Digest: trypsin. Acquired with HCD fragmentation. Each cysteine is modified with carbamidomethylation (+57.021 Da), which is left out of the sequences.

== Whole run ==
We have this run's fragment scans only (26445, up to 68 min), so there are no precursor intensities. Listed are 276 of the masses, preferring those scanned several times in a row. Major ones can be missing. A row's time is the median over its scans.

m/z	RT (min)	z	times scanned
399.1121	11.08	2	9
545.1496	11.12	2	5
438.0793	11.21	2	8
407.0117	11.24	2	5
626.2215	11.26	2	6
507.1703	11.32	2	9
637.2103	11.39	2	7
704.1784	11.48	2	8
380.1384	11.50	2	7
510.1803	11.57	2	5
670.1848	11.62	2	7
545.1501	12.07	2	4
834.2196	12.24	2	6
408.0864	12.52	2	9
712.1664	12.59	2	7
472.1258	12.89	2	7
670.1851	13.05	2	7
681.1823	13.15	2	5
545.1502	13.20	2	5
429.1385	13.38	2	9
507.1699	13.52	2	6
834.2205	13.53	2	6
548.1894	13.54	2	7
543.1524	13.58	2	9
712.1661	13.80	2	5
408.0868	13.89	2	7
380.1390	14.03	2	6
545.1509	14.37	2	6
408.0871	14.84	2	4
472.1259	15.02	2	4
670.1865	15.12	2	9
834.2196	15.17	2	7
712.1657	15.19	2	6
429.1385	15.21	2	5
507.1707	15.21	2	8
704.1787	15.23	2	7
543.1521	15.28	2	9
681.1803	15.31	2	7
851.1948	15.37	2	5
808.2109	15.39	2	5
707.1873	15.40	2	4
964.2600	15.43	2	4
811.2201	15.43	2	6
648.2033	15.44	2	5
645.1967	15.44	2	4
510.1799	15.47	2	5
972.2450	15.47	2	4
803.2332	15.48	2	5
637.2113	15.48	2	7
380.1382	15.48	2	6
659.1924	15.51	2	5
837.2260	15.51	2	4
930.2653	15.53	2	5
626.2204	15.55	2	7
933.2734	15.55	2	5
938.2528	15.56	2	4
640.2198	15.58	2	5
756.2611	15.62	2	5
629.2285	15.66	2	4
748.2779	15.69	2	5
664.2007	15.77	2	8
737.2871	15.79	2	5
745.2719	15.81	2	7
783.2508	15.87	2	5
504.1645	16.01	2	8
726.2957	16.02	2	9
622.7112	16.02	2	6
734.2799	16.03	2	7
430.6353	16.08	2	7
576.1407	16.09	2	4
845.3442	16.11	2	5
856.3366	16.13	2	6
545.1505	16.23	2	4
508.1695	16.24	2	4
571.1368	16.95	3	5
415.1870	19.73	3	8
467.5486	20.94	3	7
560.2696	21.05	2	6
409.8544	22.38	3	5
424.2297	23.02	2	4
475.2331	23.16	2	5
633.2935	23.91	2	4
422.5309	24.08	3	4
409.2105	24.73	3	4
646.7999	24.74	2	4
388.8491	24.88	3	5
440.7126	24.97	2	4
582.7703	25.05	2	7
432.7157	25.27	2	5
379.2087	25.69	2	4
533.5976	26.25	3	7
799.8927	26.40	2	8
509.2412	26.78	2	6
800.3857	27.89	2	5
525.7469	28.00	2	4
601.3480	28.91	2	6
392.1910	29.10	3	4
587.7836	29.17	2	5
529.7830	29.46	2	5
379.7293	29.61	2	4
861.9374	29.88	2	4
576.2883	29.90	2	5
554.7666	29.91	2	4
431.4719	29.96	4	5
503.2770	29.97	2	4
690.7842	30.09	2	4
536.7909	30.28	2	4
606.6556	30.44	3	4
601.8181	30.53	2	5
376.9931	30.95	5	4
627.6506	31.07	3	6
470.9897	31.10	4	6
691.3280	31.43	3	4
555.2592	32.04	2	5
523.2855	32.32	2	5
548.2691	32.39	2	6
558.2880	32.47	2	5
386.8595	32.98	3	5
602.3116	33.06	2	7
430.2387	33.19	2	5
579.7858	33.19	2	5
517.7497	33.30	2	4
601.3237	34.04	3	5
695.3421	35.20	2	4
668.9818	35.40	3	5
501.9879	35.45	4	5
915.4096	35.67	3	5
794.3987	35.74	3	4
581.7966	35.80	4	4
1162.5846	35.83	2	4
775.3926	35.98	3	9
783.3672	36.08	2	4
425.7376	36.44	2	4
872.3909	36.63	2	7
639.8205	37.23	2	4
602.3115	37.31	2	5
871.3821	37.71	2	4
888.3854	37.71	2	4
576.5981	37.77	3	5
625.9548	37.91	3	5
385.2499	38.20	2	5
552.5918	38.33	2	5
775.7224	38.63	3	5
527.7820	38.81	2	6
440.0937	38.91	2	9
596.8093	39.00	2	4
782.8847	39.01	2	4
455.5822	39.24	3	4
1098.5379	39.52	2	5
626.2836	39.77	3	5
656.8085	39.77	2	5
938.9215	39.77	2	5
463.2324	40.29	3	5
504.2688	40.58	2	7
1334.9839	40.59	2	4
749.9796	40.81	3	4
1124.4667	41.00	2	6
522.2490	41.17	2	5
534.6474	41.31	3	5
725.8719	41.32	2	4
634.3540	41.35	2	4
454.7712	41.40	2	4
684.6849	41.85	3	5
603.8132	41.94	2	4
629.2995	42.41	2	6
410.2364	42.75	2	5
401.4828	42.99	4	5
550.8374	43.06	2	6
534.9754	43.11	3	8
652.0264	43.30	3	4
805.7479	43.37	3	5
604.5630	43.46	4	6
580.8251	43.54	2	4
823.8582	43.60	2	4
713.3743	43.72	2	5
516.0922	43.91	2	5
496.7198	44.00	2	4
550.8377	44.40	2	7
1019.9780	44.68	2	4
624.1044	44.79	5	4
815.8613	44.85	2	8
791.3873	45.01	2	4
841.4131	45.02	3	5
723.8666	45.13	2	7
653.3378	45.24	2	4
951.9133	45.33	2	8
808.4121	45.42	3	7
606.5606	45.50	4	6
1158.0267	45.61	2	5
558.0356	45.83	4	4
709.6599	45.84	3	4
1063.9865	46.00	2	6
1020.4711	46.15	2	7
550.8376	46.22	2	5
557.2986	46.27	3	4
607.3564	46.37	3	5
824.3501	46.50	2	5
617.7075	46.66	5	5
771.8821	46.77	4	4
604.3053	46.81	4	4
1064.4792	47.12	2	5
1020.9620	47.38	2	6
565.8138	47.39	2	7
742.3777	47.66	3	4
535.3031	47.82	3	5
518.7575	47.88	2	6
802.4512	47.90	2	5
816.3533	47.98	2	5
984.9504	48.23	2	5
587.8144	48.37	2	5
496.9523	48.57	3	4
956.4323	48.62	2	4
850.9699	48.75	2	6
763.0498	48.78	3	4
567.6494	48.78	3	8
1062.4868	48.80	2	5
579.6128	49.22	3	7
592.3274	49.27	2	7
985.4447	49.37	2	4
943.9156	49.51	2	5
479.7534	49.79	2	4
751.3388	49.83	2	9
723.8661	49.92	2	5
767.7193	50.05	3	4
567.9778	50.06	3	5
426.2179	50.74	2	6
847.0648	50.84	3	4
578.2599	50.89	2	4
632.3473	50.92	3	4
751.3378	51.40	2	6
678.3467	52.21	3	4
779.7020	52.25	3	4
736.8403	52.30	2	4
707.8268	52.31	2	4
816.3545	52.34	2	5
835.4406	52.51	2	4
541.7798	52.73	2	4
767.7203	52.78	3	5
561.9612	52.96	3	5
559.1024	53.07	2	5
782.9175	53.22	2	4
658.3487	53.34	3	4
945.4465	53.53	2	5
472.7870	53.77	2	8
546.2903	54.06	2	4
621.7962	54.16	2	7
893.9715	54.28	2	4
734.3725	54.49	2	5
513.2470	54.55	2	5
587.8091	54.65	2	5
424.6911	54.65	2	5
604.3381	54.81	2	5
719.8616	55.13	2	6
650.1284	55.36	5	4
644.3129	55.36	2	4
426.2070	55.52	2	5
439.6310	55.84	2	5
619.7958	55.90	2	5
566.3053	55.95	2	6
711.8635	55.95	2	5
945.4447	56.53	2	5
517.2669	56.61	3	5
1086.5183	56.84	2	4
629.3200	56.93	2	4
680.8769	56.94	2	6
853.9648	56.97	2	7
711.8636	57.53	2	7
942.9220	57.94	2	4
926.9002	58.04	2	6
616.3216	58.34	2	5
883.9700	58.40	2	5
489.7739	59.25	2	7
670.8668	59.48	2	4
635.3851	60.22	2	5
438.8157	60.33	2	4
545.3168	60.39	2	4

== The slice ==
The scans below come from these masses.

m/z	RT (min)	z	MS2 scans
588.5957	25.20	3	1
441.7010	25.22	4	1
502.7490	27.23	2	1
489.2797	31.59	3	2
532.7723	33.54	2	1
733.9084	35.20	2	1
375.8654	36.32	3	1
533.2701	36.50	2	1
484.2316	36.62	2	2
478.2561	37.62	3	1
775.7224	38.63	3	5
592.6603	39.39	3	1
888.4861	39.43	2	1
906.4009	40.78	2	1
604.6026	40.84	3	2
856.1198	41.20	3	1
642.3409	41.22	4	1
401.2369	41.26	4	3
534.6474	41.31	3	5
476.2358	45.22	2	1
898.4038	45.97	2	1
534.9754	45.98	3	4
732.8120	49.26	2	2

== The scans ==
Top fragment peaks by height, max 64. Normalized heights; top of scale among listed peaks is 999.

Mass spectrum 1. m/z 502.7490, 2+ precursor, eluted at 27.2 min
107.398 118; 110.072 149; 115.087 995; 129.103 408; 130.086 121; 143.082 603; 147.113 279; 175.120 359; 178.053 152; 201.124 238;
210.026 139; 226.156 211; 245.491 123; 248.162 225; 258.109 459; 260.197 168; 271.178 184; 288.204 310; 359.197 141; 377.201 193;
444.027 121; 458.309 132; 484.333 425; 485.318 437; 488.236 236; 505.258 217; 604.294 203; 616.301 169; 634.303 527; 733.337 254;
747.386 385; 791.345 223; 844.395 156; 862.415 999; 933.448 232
Proposed peptides:
- AADLEQETK (prob. 99%)
Fragment annotation: a2+ (115.087) | y1-H2O+ (129.103) | y1-NH3+ (130.086) | b2+ (143.082) | y1+ (147.113) | y2+ (248.162) | b3+ (258.109) | y3-H2O+ (359.197) | y3+ (377.201) | y4-NH3+ (488.236) | y4+ (505.258) | y5-H2O+ (616.301) | y5+ (634.303) | y6+ (747.386) | y7-H2O+ (844.395) | y7+ (862.415) | y8+ (933.448)

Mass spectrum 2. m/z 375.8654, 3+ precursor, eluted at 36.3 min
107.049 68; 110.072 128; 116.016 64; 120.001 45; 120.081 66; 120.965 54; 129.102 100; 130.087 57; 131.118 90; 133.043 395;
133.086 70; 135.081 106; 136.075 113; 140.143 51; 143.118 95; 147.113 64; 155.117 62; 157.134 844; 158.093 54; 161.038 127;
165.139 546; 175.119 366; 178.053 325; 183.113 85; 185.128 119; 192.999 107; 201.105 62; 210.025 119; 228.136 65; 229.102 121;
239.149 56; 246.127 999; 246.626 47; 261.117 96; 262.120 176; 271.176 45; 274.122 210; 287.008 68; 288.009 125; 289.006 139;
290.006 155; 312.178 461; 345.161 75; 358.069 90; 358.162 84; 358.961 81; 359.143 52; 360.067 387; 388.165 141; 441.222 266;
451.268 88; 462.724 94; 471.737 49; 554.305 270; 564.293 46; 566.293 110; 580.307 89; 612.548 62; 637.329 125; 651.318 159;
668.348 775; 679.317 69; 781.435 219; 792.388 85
Proposed peptides:
- ALCINLEHR (prob. 99%)
Fragment annotation: immonium H (110.072) | immonium C(cam) (133.043) | a2+ (157.134) | y1-NH3+ (158.093) | y1+ (175.119) | b2+ (185.128) | y2+ (312.178) | b3+ (345.161) | int. CIN (388.165) | y3+ (441.222) | y7-NH3++ (462.724) | y4+ (554.305) | y5-NH3+ (651.318) | y5+ (668.348) | y6+ (781.435)

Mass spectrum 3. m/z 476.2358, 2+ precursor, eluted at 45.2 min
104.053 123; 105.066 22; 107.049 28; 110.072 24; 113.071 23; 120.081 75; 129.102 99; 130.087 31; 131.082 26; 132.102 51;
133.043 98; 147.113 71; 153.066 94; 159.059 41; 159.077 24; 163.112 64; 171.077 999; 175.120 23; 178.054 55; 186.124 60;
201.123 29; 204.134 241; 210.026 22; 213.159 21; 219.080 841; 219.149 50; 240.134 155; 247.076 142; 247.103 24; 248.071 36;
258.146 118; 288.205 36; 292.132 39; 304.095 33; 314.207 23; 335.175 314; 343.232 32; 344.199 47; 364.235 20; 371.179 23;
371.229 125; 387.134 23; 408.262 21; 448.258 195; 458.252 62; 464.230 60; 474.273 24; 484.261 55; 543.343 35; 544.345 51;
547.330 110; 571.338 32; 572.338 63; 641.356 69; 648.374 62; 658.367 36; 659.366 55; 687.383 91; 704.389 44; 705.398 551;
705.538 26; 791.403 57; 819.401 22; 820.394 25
Proposed peptides:
- DMGTVLMGK (prob. 99%)
Fragment annotation: immonium M (104.053) | y1-H2O+ (129.102) | y1-NH3+ (130.087) | int. GT-CO (131.082) | y1+ (147.113) | int. GT (159.077) | y2-H2O+ (186.124) | int. TV (201.123) | y2+ (204.134) | int. VL (213.159) | a2+ (219.080) | int. GTV-H2O (240.134) | b2+ (247.076) | int. GTV (258.146) | b3+ (304.095) | int. TVL (314.207) | y3+ (335.175) | y7-H2O++ (344.199) | int. GTVL (371.229) | b4-H2O+ (387.134) | y4+ (448.258) | y5+ (547.330) | y6+ (648.374) | y7-H2O+ (687.383) | y7+ (705.398) | y8-NH3+ (819.401)

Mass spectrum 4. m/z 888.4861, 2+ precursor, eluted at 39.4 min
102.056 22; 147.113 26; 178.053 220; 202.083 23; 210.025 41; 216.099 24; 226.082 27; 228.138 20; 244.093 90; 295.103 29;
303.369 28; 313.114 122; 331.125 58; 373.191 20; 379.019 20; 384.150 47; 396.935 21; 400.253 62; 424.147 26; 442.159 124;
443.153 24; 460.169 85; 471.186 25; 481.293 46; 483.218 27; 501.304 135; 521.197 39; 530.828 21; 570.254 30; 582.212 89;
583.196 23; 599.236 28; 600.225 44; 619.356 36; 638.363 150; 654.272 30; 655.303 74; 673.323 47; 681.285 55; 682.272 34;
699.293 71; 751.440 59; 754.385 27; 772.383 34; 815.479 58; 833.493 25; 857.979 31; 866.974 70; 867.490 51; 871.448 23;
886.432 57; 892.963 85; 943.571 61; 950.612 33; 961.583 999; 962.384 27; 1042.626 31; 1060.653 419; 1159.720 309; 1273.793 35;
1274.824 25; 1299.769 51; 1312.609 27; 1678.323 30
Proposed peptides:
- ESN(deam)ERVVPIIHTGPVK (prob. 65%)
- ESNERVVPIIHTGPVK with an M+1 precursor (prob. 20%)
The 1 Da shift has two readings: isotope or deamidation.
Fragment annotation under the best match: a1+ (102.056) | y1+ (147.113) | y4+ (400.253) | y9++ (481.293) | y5+ (501.304) | y10++ (530.828) | b5-H2O+ (599.236) | b5-NH3+ (600.225) | int. PIIHTG (619.356) | y6+ (638.363) | b6-NH3+ (699.293) | y7+ (751.440) | y9-H2O+ (943.571) | y9+ (961.583) | y10+ (1060.653) | y11+ (1159.720)

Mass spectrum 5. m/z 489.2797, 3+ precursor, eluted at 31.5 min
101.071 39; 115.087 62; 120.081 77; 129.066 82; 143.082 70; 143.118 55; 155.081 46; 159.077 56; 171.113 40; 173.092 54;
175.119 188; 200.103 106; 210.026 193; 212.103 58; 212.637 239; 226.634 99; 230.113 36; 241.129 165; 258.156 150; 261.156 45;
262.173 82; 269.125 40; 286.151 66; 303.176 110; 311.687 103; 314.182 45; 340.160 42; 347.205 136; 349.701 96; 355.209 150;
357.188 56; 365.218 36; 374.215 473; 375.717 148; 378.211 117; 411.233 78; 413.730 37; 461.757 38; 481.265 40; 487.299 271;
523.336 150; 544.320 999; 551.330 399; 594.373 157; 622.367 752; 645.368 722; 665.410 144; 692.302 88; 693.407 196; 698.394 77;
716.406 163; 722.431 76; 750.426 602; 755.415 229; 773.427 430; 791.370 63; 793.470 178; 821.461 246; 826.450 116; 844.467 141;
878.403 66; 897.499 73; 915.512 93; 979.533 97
Proposed peptides:
- TRPPVAAGATGLAQR (prob. 99%)
Fragment annotation: immonium Q (101.071) | int. AA-CO (115.087) | int. AG (129.066) | int. AA (143.082) | int. VA-CO (143.118) | int. AT-H2O (155.081) | int. TG (159.077) | int. VA (171.113) | int. AT (173.092) | y1+ (175.119) | int. AQ (200.103) | int. GAT-H2O (212.103) | b4++ (226.634) | int. GAT (230.113) | b2-NH3+ (241.129) | b2+ (258.156) | y2-NH3+ (286.151) | y2+ (303.176) | b6++ (311.687) | y6-H2O++ (314.182) | b7++ (347.205) | y7-H2O++ (349.701) | b3+ (355.209) | y3-NH3+ (357.188) | int. PPVA (365.218) | y3+ (374.215) | b8++ (375.717) | y8-H2O++ (378.211) | b9++ (411.233) | y9-H2O++ (413.730) | b10++ (461.757) | b11-H2O++ (481.265) | y4+ (487.299) | a5+ (523.336) | y5+ (544.320) | b5+ (551.330) | a6+ (594.373) | b6+ (622.367) | y6+ (645.368) | a7+ (665.410) | b7+ (693.407) | y7-H2O+ (698.394) | y7+ (716.406) | a8+ (722.431) | b8+ (750.426) | y8-H2O+ (755.415) | y8+ (773.427) | a9+ (793.470) | b9+ (821.461) | y9-H2O+ (826.450) | y9+ (844.467) | b11+ (979.533)

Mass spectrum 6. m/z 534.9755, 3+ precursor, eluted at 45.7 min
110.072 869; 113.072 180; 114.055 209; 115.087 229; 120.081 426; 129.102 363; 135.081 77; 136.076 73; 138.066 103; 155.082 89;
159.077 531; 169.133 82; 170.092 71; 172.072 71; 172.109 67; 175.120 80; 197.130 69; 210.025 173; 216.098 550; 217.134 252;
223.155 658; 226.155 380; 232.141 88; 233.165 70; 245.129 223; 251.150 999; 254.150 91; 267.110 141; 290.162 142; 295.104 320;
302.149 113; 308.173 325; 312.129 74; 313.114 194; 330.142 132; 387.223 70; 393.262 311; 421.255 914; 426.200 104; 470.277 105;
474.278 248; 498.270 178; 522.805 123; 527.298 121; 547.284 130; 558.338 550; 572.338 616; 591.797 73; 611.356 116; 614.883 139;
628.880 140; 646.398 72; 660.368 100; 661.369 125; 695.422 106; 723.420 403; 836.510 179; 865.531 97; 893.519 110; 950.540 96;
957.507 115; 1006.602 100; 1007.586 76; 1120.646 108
Proposed peptides:
- HLGIPKPFGPVINGR(cit) (prob. 90%)
Fragment annotation: immonium H (110.072) | immonium F (120.081) | int. GP (155.082) | y1-NH3+ (159.077) | int. PV-CO (169.133) | int. NG (172.072) | int. PV (197.130) | y2-NH3+ (216.098) | int. PF-CO (217.134) | a2+ (223.155) | int. PK (226.155) | int. PF (245.129) | b2+ (251.150) | int. GPV (254.150) | b3-H2O+ (290.162) | int. PFG (302.149) | b3+ (308.173) | y3-NH3+ (330.142) | a4+ (393.262) | b4+ (421.255) | int. PKPF (470.277) | b9++ (474.278) | int. PFGPV (498.270) | b10++ (522.805) | int. PKPFG (527.298) | b11++ (572.338) | int. PFGPVI (611.356) | b12++ (628.880) | b6+ (646.398) | y9+ (957.507)

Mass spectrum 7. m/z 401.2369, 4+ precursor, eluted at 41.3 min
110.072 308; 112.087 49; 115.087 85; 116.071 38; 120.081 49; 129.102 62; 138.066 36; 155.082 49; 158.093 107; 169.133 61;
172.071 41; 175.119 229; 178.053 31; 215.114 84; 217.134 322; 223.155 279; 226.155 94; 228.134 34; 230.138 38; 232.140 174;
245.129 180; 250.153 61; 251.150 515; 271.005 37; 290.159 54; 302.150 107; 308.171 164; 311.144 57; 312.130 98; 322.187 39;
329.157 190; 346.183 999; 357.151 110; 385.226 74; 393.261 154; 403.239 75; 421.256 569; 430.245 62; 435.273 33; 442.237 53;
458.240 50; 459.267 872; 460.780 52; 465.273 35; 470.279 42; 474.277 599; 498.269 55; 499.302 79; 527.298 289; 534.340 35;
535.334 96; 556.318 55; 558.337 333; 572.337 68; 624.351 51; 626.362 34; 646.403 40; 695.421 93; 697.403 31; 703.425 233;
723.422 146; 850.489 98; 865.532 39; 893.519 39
Against scan 6, this peptide measures about 0.99 Da lighter. Shared peaks include that scan's b2+, b3+, b4+, b6+, b9++ and b11++.
Proposed peptides:
- HLGIPKPFGPVINGR (prob. 99%)
Fragment annotation: immonium H (110.072) | immonium R-NH3 (112.087) | immonium F (120.081) | int. GP (155.082) | y1-NH3+ (158.093) | int. NG (172.071) | y1+ (175.119) | y2-NH3+ (215.114) | int. PF-CO (217.134) | a2+ (223.155) | int. PK (226.155) | int. IN (228.134) | y4++ (230.138) | y2+ (232.140) | int. PF (245.129) | b2+ (251.150) | b3-H2O+ (290.159) | int. PFG (302.150) | b3+ (308.171) | y3-NH3+ (329.157) | y3+ (346.183) | a4+ (393.261) | b4+ (421.256) | y8++ (430.245) | y4-NH3+ (442.237) | y4+ (459.267) | b9-H2O++ (465.273) | int. PKPF (470.279) | b9++ (474.277) | int. PFGPV (498.269) | int. PKPFG (527.298) | y5+ (558.337) | b11++ (572.337) | int. PKPFGP (624.351) | b6+ (646.403)

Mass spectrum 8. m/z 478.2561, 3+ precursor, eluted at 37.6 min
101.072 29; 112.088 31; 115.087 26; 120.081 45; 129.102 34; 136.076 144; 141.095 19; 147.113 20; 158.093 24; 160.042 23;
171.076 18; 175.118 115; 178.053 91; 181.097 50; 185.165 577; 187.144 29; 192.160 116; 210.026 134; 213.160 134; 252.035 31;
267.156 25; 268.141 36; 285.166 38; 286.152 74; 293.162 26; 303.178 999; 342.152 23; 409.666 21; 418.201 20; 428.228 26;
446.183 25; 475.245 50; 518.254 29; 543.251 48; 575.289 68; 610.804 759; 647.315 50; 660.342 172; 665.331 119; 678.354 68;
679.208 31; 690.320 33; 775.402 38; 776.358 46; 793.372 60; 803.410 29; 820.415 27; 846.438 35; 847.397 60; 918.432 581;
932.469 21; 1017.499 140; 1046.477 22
Proposed peptides:
- LVAAERDFIDQR (prob. 99%)
Fragment annotation: immonium Q (101.072) | immonium R-NH3 (112.088) | immonium F (120.081) | y1-NH3+ (158.093) | y1+ (175.118) | a2+ (185.165) | b2+ (213.160) | y2-H2O+ (285.166) | y2-NH3+ (286.152) | y2+ (303.178) | y3+ (418.201) | int. AAER (428.228) | y7++ (475.245) | y9++ (575.289) | y10++ (610.804) | y11++ (660.342) | y5+ (678.354) | y6-NH3+ (776.358) | y6+ (793.372) | y7-NH3+ (932.469)

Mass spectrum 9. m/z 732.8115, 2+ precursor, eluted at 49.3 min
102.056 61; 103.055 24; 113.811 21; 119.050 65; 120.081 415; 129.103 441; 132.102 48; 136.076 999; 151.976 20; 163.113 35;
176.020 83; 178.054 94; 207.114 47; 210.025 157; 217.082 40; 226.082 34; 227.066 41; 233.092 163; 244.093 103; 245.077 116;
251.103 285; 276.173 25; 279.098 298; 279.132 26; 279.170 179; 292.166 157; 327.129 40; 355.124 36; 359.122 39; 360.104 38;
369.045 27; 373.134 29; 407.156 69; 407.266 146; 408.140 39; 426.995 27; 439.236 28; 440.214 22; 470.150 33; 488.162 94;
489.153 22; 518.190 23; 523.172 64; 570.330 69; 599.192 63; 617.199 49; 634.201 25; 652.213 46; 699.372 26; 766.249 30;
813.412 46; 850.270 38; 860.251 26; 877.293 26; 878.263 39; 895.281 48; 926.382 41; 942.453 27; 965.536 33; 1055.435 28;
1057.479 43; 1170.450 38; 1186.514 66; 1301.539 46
Proposed peptides:
- YDEDENEYKFL (prob. 99%)
Fragment annotation: immonium E (102.056) | immonium F (120.081) | y1+ (132.102) | immonium Y (136.076) | int. DE-CO (217.082) | int. EN-H2O (226.082) | int. DE-H2O (227.066) | int. EN (244.093) | int. DE (245.077) | a2+ (251.103) | b2+ (279.098) | y2+ (279.170) | int. YK (292.166) | int. ENE-H2O (355.124) | int. DEN (359.122) | int. DED (360.104) | int. ENE (373.134) | int. NEY (407.156) | y3+ (407.266) | b3+ (408.140) | int. YKF (439.236) | int. EDEN (488.162) | b4+ (523.172) | y4+ (570.330) | b5-H2O+ (634.201) | b5+ (652.213) | y5+ (699.372) | b6+ (766.249) | y6+ (813.412) | b7-H2O+ (877.293) | b7-NH3+ (878.263) | b7+ (895.281) | y7+ (942.453) | y8+ (1057.479) | y9+ (1186.514) | y10+ (1301.539)

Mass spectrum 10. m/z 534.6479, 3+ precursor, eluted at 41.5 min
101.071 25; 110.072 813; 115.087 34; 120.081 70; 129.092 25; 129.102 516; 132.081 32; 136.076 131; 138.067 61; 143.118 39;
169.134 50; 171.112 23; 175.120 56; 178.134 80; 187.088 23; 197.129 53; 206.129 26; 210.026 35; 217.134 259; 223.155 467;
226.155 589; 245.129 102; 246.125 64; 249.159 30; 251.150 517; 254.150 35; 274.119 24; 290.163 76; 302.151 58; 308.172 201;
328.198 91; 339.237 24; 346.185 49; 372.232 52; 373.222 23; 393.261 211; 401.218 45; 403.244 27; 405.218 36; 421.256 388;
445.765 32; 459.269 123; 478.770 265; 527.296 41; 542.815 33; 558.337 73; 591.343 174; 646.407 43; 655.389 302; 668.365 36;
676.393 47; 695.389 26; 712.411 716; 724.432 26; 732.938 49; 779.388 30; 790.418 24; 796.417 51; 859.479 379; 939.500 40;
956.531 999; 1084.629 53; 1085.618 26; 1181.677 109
The same neutral mass as scan 7, at another charge and at about the same time. Recurring here: scan 7's b2+, b3+, b4+, b6+, y1+, y3+, y4+ and y5+.
Proposed peptides:
- HLGIPKPFGPVINGR (prob. 99%)
Fragment annotation: immonium H (110.072) | immonium F (120.081) | int. LG-CO (143.118) | int. PV-CO (169.134) | int. LG (171.112) | y1+ (175.120) | int. PV (197.129) | int. PF-CO (217.134) | a2+ (223.155) | int. PK (226.155) | int. PF (245.129) | b2+ (251.150) | int. GPV (254.150) | b3-H2O+ (290.163) | int. PFG (302.151) | b3+ (308.172) | y6++ (328.198) | int. IPK (339.237) | y3+ (346.185) | b7++ (372.232) | int. KPF (373.222) | a4+ (393.261) | int. FGPV (401.218) | b4-H2O+ (403.244) | b4+ (421.256) | b8++ (445.765) | y4+ (459.269) | y9++ (478.770) | int. PKPFG (527.296) | y10++ (542.815) | y5+ (558.337) | y11++ (591.343) | b6+ (646.407) | y6+ (655.389) | y13++ (676.393) | y7-NH3+ (695.389) | y7+ (712.411) | y14-NH3++ (724.432) | y14++ (732.938) | y8+ (859.479) | y9-NH3+ (939.500) | y9+ (956.531) | y10+ (1084.629) | y11+ (1181.677)

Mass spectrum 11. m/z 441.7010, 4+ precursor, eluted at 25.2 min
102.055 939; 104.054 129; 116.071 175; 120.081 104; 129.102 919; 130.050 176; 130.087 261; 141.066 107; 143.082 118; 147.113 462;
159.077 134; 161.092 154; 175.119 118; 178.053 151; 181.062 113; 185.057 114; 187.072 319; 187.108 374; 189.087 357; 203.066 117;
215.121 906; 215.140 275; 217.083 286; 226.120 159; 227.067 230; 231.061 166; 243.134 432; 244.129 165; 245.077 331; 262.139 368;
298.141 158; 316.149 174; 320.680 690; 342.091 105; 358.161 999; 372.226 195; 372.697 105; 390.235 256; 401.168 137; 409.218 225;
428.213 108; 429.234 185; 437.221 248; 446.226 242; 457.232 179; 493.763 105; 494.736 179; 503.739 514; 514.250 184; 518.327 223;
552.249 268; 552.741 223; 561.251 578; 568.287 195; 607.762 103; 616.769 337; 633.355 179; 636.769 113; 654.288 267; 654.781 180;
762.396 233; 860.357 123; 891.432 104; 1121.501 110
Proposed peptides:
- IEDVGEDDEEDKKDK (prob. 99%)
Fragment annotation: immonium E (102.055) | y1-H2O+ (129.102) | y1-NH3+ (130.087) | y1+ (147.113) | int. GE-CO (159.077) | int. GE (187.072) | y3-NH3++ (187.108) | int. DD-CO (203.066) | a2+ (215.140) | int. ED-CO (217.083) | int. ED-H2O (227.067) | int. DD (231.061) | b2+ (243.134) | y2-H2O+ (244.129) | int. ED (245.077) | y2+ (262.139) | b3+ (358.161) | y3-H2O+ (372.226) | y6-H2O++ (372.697) | y3+ (390.235) | int. EDVG (401.168) | a4+ (429.234) | y7-H2O++ (437.221) | y7++ (446.226) | b4+ (457.232) | y8-H2O++ (494.736) | y8++ (503.739) | b5+ (514.250) | y4+ (518.327) | y9-H2O++ (552.249) | y9-NH3++ (552.741) | y9++ (561.251) | y10-H2O++ (616.769) | y5+ (633.355) | y11++ (654.288) | y6+ (762.396) | y7+ (891.432) | y9+ (1121.501)

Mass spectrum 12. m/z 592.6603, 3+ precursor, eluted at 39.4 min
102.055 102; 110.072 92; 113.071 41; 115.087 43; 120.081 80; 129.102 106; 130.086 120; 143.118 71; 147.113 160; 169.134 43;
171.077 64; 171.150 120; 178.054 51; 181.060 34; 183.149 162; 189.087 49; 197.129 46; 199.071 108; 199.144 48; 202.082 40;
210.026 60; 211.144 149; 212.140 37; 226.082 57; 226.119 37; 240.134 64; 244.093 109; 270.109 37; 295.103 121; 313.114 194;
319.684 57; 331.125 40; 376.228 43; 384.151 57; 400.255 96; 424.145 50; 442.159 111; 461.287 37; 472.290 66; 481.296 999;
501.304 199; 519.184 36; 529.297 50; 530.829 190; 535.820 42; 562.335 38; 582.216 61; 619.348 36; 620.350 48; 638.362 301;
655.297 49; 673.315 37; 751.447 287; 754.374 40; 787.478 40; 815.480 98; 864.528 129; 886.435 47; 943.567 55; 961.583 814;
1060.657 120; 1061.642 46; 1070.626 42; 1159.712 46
Proposed peptides:
- ESNERVVPIIHTGPVK with an M+1 precursor (prob. 55%)
- ESN(deam)ERVVPIIHTGPVK (prob. 35%)
The 1 Da shift has two readings: isotope or deamidation.
Fragment annotation under the best match: a1+ (102.055) | immonium H (110.072) | y1-H2O+ (129.102) | y1-NH3+ (130.086) | y1+ (147.113) | int. VP-CO (169.134) | int. VV-CO (171.150) | int. PI-CO (183.149) | a2+ (189.087) | int. VP (197.129) | b2-H2O+ (199.071) | int. VV (199.144) | int. SN (202.082) | int. PI (211.144) | int. NE-H2O (226.082) | int. NE (244.093) | b3-H2O+ (313.114) | y6++ (319.684) | b3+ (331.125) | y7++ (376.228) | y4+ (400.255) | b4-H2O+ (442.159) | int. PIIH (461.287) | y9-H2O++ (472.290) | y9++ (481.296) | y5+ (501.304) | y10++ (530.829) | int. PIIHT (562.335) | y6-H2O+ (620.350) | y6+ (638.362) | y7+ (751.447) | y8+ (864.528) | y9-H2O+ (943.567) | y9+ (961.583) | y10+ (1060.657) | y11+ (1159.712)

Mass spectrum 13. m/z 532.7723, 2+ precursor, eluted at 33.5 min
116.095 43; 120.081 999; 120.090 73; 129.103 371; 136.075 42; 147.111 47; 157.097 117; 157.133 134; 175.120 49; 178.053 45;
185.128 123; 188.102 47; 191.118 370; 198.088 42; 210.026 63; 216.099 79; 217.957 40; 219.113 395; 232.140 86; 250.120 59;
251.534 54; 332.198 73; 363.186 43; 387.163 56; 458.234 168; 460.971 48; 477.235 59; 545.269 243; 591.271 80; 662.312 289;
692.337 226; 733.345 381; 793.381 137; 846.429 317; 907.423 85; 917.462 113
Proposed peptides:
- FALAANNSEK (prob. 99%)
Fragment annotation: immonium F (120.081) | y1-H2O+ (129.103) | y1+ (147.111) | int. AL-CO (157.133) | int. AL (185.128) | a2+ (191.118) | b2+ (219.113) | b3+ (332.198) | y3+ (363.186) | int. ANNS (387.163) | y4+ (477.235) | y5+ (591.271) | y6+ (662.312) | y7+ (733.345) | y8+ (846.429) | y9+ (917.462)
Apparently also in the isolation window: GVNTFSPEGR (2+), giving b2+ (157.097) | y1+ (175.120) | y2+ (232.140) | y4+ (458.234) | y5+ (545.269) | y6+ (692.337) | y7+ (793.381) | y8+ (907.423)

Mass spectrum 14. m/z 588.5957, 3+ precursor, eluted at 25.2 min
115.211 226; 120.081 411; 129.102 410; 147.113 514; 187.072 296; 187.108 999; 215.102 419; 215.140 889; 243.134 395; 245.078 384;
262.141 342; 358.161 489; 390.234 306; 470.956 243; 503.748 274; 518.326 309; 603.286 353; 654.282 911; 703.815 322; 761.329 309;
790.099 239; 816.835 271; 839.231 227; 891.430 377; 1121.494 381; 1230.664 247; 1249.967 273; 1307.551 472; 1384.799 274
The same neutral mass as scan 11, at another charge and at about the same time. Shared peaks include that scan's y1+, y2+, y3+, y4+, y7+, y8++, y9+ and y11++.
Proposed peptides:
- IEDVGEDDEEDKKDK (prob. 90%)
Fragment annotation: y1-H2O+ (129.102) | y1+ (147.113) | int. GE (187.072) | y3-NH3++ (187.108) | int. DV (215.102) | a2+ (215.140) | b2+ (243.134) | int. ED (245.078) | y2+ (262.141) | b3+ (358.161) | y3+ (390.234) | y8++ (503.748) | y4+ (518.326) | y11++ (654.282) | y12++ (703.815) | y13++ (761.329) | y14-H2O++ (816.835) | y7+ (891.430) | y9+ (1121.494) | y11+ (1307.551)

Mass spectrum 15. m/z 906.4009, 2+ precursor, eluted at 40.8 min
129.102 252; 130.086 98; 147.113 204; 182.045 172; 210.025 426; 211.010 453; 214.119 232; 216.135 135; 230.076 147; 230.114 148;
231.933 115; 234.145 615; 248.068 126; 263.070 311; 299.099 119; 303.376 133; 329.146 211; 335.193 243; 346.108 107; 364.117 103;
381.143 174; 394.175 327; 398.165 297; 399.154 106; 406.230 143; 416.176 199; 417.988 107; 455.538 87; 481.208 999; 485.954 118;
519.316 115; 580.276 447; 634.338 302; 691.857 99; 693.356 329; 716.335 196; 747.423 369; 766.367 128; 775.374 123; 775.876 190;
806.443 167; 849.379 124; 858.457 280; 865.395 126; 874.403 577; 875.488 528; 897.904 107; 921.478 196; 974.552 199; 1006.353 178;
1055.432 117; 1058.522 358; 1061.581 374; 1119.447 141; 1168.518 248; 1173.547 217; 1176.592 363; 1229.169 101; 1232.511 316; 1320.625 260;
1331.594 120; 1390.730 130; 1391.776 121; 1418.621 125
Proposed peptides:
- DM(ox)TQFDHDIIVSCSK (prob. 99%)
Fragment annotation: y1-H2O+ (129.102) | y1-NH3+ (130.086) | y1+ (147.113) | y2-H2O+ (216.135) | int. TQ (230.114) | y2+ (234.145) | int. SC (248.068) | b2+ (263.070) | b3-H2O+ (346.108) | b3+ (364.117) | y3+ (394.175) | y4+ (481.208) | y5+ (580.276) | y6+ (693.356) | y12-NH3++ (716.335) | y13-H2O++ (766.367) | y13++ (775.374) | y13++ 13C (775.876) | y7+ (806.443) | parent-CH4SO++ (874.403) | y8+ (921.478) | b8+ (1006.353) | y9+ (1058.522) | b9+ (1119.447) | b10-CH4SO+ (1168.518) | y10+ (1173.547) | b10+ (1232.511) | y11+ (1320.625) | b11+ (1331.594) | b12+ (1418.621)

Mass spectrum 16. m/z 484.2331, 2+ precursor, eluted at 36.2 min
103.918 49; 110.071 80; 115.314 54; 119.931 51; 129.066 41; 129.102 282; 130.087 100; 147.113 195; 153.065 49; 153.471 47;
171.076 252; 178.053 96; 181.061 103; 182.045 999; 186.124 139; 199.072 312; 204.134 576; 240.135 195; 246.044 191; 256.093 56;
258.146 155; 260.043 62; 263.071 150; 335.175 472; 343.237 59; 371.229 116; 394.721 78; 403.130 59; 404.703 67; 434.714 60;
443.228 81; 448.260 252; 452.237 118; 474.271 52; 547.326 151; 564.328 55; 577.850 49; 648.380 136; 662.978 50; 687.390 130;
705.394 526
Relative to scan 3, the neutral mass is about 15.99 Da heavier. The peaks in common include scan 3's y1+, y2+, y3+, y4+, y5+, y6+ and y7+. Shifted by that mass: scan 3's b2+ to 263.071.
Proposed peptides:
- DM(ox)GTVLMGK (prob. 99%)
Fragment annotation: y1-H2O+ (129.102) | y1-NH3+ (130.087) | y1+ (147.113) | y2-H2O+ (186.124) | b2-CH4SO+ (199.072) | y2+ (204.134) | int. GTV-H2O (240.135) | b3-CH4SO+ (256.093) | int. GTV (258.146) | b2+ (263.071) | y3+ (335.175) | int. GTVL (371.229) | b4-H2O+ (403.130) | y4+ (448.260) | parent-CH4SO++ (452.237) | y5+ (547.326) | y6+ (648.380) | y7-H2O+ (687.390) | y7+ (705.394)

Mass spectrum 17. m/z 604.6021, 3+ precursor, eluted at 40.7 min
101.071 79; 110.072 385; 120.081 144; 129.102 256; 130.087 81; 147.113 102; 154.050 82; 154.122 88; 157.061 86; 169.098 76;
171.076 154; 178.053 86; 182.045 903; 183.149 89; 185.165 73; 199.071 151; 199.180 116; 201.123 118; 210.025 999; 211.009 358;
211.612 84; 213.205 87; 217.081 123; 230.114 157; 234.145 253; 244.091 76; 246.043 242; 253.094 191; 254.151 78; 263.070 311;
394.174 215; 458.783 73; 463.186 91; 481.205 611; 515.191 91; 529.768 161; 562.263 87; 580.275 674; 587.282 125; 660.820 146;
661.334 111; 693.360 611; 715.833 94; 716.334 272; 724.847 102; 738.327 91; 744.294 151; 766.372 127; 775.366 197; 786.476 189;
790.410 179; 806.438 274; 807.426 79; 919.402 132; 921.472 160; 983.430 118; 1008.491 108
Same neutral mass as scan 15, in a different charge state and at about the same time. Shared peaks include scan 15's y2+, y3+, y4+, y5+, y6+, y7+, y8+ and y13++.
Proposed peptides:
- DM(ox)TQFDHDIIVSCSK (prob. 99%)
Fragment annotation: immonium Q (101.071) | immonium H (110.072) | immonium F (120.081) | y1-H2O+ (129.102) | y1-NH3+ (130.087) | y1+ (147.113) | b2-CH4SO+ (199.071) | int. TQ (230.114) | y2+ (234.145) | int. DH (253.094) | b2+ (263.070) | y3+ (394.174) | y4+ (481.205) | int. FDHD (515.191) | y9++ (529.768) | y5-H2O+ (562.263) | y5+ (580.275) | y10++ (587.282) | y11++ (660.820) | y6+ (693.360) | y12-H2O++ (715.833) | y12-NH3++ (716.334) | y12++ (724.847) | y13-H2O++ (766.372) | y13++ (775.366) | y7+ (806.438) | y8+ (921.472)

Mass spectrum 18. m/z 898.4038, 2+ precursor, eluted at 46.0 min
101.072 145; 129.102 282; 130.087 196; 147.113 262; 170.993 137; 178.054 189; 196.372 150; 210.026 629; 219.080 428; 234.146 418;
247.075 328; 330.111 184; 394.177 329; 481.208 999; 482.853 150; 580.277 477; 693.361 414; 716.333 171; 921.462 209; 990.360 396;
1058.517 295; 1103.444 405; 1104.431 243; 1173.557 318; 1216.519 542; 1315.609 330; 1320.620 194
Relative to scan 17, this peptide measures about 15.99 Da lighter. The peaks in common include that scan's y1+, y2+, y3+, y4+, y5+, y6+ and y8+. Shifted by that mass: that scan's b2+ to 247.075.
Proposed peptides:
- DMTQFDHDIIVSCSK (prob. 99%)
Fragment annotation: immonium Q (101.072) | y1-H2O+ (129.102) | y1-NH3+ (130.087) | y1+ (147.113) | a2+ (219.080) | y2+ (234.146) | b2+ (247.075) | b3-H2O+ (330.111) | y3+ (394.177) | y4+ (481.208) | y5+ (580.277) | y6+ (693.361) | y12-NH3++ (716.333) | y8+ (921.462) | b8+ (990.360) | y9+ (1058.517) | b9+ (1103.444) | y10+ (1173.557) | b10+ (1216.519) | b11+ (1315.609) | y11+ (1320.620)

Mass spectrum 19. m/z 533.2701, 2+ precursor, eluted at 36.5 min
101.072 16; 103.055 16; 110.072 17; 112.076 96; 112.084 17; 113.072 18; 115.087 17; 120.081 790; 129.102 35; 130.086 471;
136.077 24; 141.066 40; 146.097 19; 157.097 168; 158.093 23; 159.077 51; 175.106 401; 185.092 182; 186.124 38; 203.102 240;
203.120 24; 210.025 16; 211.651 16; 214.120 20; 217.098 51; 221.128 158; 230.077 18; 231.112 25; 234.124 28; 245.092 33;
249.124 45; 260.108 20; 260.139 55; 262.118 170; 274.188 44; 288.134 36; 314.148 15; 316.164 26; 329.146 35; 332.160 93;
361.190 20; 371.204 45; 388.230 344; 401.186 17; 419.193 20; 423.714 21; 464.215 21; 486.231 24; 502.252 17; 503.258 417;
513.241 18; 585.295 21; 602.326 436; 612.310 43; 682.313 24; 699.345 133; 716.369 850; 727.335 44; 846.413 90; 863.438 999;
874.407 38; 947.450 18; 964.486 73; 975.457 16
Proposed peptides:
- TTFNVDNVR (prob. 99%)
Fragment annotation: immonium F (120.081) | y1-NH3+ (158.093) | a2+ (175.106) | b2-H2O+ (185.092) | int. NV-CO (186.124) | b2+ (203.102) | int. NV (214.120) | int. TF-CO (221.128) | int. DN (230.077) | int. TF-H2O (231.112) | int. FN-CO (234.124) | int. TF (249.124) | int. FN (262.118) | y2+ (274.188) | int. NVD (329.146) | b3-H2O+ (332.160) | int. FNV (361.190) | y3-NH3+ (371.204) | y3+ (388.230) | b4+ (464.215) | y4-NH3+ (486.231) | y4+ (503.258) | y5-NH3+ (585.295) | y5+ (602.326) | y6-NH3+ (699.345) | y6+ (716.369) | y7-NH3+ (846.413) | y7+ (863.438) | y8+ (964.486)

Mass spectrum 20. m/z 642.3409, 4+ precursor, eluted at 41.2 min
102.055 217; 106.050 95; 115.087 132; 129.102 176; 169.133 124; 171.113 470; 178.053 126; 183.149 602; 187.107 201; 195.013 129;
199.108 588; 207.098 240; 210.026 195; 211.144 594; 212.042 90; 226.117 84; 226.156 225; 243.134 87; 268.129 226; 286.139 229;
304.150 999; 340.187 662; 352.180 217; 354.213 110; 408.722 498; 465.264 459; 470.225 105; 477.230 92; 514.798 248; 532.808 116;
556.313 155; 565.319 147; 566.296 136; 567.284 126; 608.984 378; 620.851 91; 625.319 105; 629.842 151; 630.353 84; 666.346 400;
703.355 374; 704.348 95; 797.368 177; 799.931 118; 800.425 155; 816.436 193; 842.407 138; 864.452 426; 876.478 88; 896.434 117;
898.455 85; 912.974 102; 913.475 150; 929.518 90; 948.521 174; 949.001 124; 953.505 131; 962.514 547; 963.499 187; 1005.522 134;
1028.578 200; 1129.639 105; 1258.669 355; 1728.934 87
Proposed peptides:
- KPQPDHILVTEPKDEPVPLEPTS (prob. 99%)
Fragment annotation: immonium E (102.055) | y1+ (106.050) | int. PT-CO (171.113) | int. PL-CO (183.149) | int. PT (199.108) | y2+ (207.098) | int. PL (211.144) | int. PQ (226.117) | b2+ (226.156) | int. LE (243.134) | y3-H2O+ (286.139) | y3+ (304.150) | int. PLE (340.187) | b6++ (352.180) | b3+ (354.213) | b7++ (408.722) | b8++ (465.264) | int. EPKD (470.225) | b9++ (514.798) | b10-H2O++ (556.313) | b10++ (565.319) | b5+ (566.296) | b16+++ (608.984) | y6-H2O+ (625.319) | b11++ (629.842) | int. PKDEPV (666.346) | b6+ (703.355) | b14++ (799.931) | b7+ (816.436) | b15++ (864.452) | b16++ (912.974) | b16++ 13C (913.475) | b8+ (929.518) | b17-H2O++ (953.505) | b17++ (962.514) | b9+ (1028.578) | b10+ (1129.639) | b11+ (1258.669)

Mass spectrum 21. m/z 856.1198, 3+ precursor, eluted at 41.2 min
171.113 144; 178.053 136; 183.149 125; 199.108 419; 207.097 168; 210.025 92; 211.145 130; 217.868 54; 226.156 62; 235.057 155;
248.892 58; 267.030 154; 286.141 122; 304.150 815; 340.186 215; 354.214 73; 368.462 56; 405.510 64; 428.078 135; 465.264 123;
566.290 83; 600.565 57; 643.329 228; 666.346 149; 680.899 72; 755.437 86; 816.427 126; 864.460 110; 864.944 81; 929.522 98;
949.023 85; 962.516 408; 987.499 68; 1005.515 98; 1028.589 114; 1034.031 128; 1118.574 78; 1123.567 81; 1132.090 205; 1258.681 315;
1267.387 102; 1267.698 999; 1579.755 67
The same neutral mass as scan 20, in a different charge state and at about the same time. Shared peaks include that scan's b8+, b8++, b9+, b11+, b15++, b17++, y2+ and y3+.
Proposed peptides:
- KPQPDHILVTEPKDEPVPLEPTS (prob. 99%)
Fragment annotation: int. PT-CO (171.113) | int. PL-CO (183.149) | int. PT (199.108) | y2+ (207.097) | int. PL (211.145) | b2+ (226.156) | y3-H2O+ (286.141) | y3+ (304.150) | int. PLE (340.186) | b3+ (354.214) | b8++ (465.264) | b5+ (566.290) | y6+ (643.329) | int. PKDEPV (666.346) | b7+ (816.427) | b15++ (864.460) | b8+ (929.522) | b17++ (962.516) | b9+ (1028.589) | b20++ (1132.090) | b11+ (1258.681)

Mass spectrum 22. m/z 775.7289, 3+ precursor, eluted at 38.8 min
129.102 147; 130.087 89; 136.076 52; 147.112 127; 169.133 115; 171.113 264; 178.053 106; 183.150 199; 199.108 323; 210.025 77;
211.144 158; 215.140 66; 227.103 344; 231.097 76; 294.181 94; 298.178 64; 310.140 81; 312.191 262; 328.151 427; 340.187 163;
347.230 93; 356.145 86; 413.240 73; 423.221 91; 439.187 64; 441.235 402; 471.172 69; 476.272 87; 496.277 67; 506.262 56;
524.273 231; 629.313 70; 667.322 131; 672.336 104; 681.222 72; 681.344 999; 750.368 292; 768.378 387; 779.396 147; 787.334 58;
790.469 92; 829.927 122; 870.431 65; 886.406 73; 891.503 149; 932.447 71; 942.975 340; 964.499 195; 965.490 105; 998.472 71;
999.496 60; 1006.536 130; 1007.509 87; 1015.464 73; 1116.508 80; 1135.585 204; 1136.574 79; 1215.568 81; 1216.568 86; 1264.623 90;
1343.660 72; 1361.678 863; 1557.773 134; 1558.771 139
Proposed peptides:
- TPIEPETPVPEEDTSKVETVK (prob. 95%)
Fragment annotation: y1-H2O+ (129.102) | y1-NH3+ (130.087) | y1+ (147.112) | a2+ (171.113) | int. PI-CO (183.150) | b2+ (199.108) | int. PI (211.144) | int. EP (227.103) | int. ET (231.097) | b3-H2O+ (294.181) | int. TPV (298.178) | int. PET-H2O (310.140) | b3+ (312.191) | int. PET (328.151) | int. PIE (340.187) | y3+ (347.230) | int. EPE (356.145) | a4+ (413.240) | b4-H2O+ (423.221) | b4+ (441.235) | int. PEED (471.172) | y4+ (476.272) | int. PETPV (524.273) | b6+ (667.322) | y12-H2O++ (672.336) | y12++ (681.344) | b7-H2O+ (750.368) | b7+ (768.378) | y14++ (779.396) | y7+ (790.469) | y15++ (829.927) | y8+ (891.503) | y17++ (942.975) | b9+ (964.499) | y9+ (1006.536) | y18++ (1007.509) | y10+ (1135.585) | y11+ (1264.623) | y12-H2O+ (1343.660) | y12+ (1361.678)

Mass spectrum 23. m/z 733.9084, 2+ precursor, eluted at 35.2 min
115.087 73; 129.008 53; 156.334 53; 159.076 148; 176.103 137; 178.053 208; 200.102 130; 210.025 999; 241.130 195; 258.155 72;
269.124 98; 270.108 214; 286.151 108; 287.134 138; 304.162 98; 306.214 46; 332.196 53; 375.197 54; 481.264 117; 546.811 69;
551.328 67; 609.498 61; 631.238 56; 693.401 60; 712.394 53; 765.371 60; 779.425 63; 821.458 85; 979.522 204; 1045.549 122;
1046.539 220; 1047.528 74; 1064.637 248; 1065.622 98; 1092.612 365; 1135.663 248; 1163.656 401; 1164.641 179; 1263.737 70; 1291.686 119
Compared with scan 5, this peptide measures about 0.98 Da heavier. Shared peaks include that scan's b2+, b5+, b7+, b9+ and b11+. Shifted by that mass: scan 5's y1+ to 176.103, y2+ to 304.162, y3+ to 375.197.
Proposed peptides:
- TRPPVAAGATGLAQR(cit) (prob. 90%)
Fragment annotation: y1-NH3+ (159.076) | y1+ (176.103) | int. AAG (200.102) | b2-NH3+ (241.130) | b2+ (258.155) | y2-H2O+ (286.151) | y2-NH3+ (287.134) | y2+ (304.162) | y3+ (375.197) | b11-H2O++ (481.264) | b12++ (546.811) | b5+ (551.328) | b7+ (693.401) | b9+ (821.458) | b11+ (979.522) | b12+ (1092.612) | b13+ (1163.656)

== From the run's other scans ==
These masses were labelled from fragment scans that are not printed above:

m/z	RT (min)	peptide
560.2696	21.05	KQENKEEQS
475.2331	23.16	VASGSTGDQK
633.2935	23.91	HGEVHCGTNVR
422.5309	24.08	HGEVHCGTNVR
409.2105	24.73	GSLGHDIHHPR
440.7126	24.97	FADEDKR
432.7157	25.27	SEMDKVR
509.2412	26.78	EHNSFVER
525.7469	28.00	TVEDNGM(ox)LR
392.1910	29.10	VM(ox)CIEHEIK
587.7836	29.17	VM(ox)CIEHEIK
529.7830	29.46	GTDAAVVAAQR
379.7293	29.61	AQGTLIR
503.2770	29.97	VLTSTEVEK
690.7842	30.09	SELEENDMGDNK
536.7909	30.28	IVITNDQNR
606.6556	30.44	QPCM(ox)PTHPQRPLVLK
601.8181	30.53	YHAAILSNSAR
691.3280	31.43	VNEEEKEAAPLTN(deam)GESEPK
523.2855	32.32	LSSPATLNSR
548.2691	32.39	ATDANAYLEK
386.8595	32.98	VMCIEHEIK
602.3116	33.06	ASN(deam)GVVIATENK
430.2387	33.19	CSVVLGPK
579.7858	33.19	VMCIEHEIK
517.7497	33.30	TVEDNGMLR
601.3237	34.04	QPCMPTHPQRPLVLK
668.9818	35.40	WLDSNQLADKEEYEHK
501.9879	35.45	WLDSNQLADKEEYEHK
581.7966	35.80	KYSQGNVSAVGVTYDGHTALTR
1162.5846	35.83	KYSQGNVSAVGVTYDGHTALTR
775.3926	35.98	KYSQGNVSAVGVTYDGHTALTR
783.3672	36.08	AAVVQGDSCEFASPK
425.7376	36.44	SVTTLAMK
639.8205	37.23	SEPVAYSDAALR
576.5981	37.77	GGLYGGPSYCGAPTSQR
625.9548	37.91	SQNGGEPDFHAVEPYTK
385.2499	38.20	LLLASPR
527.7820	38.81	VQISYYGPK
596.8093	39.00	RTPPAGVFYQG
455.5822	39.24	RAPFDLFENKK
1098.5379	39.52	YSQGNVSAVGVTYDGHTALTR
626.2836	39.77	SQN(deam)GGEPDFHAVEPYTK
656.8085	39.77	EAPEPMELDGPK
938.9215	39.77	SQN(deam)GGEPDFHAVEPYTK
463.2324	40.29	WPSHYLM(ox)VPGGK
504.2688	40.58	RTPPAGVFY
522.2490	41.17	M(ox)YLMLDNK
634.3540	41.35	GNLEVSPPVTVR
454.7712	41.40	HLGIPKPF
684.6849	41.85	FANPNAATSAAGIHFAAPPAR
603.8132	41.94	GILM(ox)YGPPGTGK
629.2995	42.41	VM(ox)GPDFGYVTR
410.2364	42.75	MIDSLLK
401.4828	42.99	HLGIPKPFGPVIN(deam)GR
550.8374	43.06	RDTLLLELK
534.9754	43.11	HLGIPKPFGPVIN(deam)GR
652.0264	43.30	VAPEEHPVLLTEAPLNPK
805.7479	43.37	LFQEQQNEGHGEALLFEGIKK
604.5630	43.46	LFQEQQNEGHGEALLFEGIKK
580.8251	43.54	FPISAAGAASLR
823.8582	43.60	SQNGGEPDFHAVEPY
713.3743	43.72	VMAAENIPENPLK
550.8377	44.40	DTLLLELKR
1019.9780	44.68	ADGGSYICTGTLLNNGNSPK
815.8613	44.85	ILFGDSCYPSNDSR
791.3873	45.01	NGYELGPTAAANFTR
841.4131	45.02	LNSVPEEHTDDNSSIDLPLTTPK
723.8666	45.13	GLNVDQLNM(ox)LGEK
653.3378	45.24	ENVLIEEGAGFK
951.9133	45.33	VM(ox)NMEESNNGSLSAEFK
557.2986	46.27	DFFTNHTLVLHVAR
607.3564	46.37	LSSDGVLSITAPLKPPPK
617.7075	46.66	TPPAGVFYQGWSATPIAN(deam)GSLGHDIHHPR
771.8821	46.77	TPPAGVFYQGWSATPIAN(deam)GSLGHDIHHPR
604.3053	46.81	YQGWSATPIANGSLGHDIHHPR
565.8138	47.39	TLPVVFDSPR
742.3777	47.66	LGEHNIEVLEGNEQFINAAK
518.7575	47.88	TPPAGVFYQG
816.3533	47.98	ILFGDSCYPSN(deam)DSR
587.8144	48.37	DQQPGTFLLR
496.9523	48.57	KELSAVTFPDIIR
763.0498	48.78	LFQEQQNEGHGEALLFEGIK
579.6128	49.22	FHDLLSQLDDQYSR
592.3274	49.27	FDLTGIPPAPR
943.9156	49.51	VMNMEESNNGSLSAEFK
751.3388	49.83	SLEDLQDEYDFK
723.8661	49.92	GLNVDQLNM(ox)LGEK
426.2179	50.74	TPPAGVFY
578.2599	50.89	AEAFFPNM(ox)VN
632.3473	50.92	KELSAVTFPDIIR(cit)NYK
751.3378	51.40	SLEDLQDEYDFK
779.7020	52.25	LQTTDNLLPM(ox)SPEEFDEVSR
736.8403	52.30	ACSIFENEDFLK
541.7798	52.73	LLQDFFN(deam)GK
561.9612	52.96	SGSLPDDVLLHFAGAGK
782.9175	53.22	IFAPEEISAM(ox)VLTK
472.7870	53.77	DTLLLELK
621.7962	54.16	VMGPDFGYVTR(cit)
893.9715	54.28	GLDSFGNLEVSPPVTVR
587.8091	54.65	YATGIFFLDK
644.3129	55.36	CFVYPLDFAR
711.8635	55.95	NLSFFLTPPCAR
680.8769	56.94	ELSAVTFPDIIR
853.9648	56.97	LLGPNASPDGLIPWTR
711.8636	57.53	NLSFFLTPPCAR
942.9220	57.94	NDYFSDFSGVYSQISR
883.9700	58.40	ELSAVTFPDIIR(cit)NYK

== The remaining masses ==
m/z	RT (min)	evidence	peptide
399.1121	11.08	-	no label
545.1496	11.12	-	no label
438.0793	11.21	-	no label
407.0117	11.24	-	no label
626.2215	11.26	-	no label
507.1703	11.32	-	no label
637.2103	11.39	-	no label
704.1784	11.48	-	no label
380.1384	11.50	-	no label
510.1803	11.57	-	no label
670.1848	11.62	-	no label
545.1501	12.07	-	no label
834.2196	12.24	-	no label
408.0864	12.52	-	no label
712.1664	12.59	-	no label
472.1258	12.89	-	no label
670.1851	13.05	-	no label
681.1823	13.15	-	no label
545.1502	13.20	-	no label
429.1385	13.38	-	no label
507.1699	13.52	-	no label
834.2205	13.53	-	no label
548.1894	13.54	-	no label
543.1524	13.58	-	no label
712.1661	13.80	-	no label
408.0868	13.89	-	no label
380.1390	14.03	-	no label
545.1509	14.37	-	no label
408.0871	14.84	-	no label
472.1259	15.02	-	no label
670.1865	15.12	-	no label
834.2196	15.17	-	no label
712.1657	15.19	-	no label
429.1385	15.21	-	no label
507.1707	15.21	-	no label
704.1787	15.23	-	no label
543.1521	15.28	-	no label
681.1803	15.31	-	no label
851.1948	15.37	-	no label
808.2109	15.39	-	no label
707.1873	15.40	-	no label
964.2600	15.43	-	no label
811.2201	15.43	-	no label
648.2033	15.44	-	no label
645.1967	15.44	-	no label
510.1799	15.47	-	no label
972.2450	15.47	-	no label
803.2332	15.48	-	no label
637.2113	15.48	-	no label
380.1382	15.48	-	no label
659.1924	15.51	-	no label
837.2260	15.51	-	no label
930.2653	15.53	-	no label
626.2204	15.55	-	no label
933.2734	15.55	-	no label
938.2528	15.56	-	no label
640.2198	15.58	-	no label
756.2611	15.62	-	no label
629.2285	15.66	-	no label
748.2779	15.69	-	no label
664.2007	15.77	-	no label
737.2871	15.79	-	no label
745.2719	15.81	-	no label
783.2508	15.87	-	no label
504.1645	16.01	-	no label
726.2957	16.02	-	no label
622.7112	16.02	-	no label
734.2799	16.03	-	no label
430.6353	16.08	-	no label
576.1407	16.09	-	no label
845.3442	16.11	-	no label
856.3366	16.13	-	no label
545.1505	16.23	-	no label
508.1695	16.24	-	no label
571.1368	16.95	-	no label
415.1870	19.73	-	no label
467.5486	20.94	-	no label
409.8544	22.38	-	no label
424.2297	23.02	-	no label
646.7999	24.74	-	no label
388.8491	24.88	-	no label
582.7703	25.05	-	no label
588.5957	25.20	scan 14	IEDVGEDDEEDKKDK
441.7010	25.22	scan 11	IEDVGEDDEEDKKDK
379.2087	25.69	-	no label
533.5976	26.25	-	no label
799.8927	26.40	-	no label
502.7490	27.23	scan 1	AADLEQETK
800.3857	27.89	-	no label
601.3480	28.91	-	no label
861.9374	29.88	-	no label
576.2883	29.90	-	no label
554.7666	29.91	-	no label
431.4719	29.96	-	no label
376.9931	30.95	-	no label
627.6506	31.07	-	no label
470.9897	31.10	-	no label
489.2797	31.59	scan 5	TRPPVAAGATGLAQR
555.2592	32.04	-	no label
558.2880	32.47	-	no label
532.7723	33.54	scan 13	FALAANNSEK
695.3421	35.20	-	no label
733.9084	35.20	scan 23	TRPPVAAGATGLAQR(cit)
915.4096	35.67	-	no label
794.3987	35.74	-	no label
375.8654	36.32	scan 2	ALCINLEHR
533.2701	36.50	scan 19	TTFNVDNVR
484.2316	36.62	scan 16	DM(ox)GTVLMGK
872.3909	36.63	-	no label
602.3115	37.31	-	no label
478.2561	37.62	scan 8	LVAAERDFIDQR
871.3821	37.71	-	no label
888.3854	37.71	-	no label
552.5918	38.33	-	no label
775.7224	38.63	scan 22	TPIEPETPVPEEDTSKVETVK
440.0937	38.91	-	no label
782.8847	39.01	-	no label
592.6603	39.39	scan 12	ESNERVVPIIHTGPVK with an M+1 precursor (uncertain)
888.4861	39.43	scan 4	ESN(deam)ERVVPIIHTGPVK (uncertain)
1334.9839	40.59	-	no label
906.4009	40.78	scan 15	DM(ox)TQFDHDIIVSCSK
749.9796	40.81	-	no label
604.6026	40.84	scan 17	DM(ox)TQFDHDIIVSCSK
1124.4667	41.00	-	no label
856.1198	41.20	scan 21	KPQPDHILVTEPKDEPVPLEPTS
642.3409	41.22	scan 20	KPQPDHILVTEPKDEPVPLEPTS
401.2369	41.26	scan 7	HLGIPKPFGPVINGR
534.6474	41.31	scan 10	HLGIPKPFGPVINGR
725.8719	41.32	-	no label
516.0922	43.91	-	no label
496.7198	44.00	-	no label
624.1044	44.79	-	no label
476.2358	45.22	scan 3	DMGTVLMGK
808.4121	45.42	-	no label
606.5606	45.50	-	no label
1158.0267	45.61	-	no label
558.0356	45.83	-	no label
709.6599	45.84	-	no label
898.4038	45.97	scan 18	DMTQFDHDIIVSCSK
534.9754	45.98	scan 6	HLGIPKPFGPVINGR(cit)
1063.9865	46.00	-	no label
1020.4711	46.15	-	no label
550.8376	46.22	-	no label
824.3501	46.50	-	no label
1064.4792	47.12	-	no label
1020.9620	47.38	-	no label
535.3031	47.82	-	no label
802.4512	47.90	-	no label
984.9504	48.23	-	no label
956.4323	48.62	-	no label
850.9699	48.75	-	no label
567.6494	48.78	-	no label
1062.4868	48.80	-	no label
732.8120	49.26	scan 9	YDEDENEYKFL
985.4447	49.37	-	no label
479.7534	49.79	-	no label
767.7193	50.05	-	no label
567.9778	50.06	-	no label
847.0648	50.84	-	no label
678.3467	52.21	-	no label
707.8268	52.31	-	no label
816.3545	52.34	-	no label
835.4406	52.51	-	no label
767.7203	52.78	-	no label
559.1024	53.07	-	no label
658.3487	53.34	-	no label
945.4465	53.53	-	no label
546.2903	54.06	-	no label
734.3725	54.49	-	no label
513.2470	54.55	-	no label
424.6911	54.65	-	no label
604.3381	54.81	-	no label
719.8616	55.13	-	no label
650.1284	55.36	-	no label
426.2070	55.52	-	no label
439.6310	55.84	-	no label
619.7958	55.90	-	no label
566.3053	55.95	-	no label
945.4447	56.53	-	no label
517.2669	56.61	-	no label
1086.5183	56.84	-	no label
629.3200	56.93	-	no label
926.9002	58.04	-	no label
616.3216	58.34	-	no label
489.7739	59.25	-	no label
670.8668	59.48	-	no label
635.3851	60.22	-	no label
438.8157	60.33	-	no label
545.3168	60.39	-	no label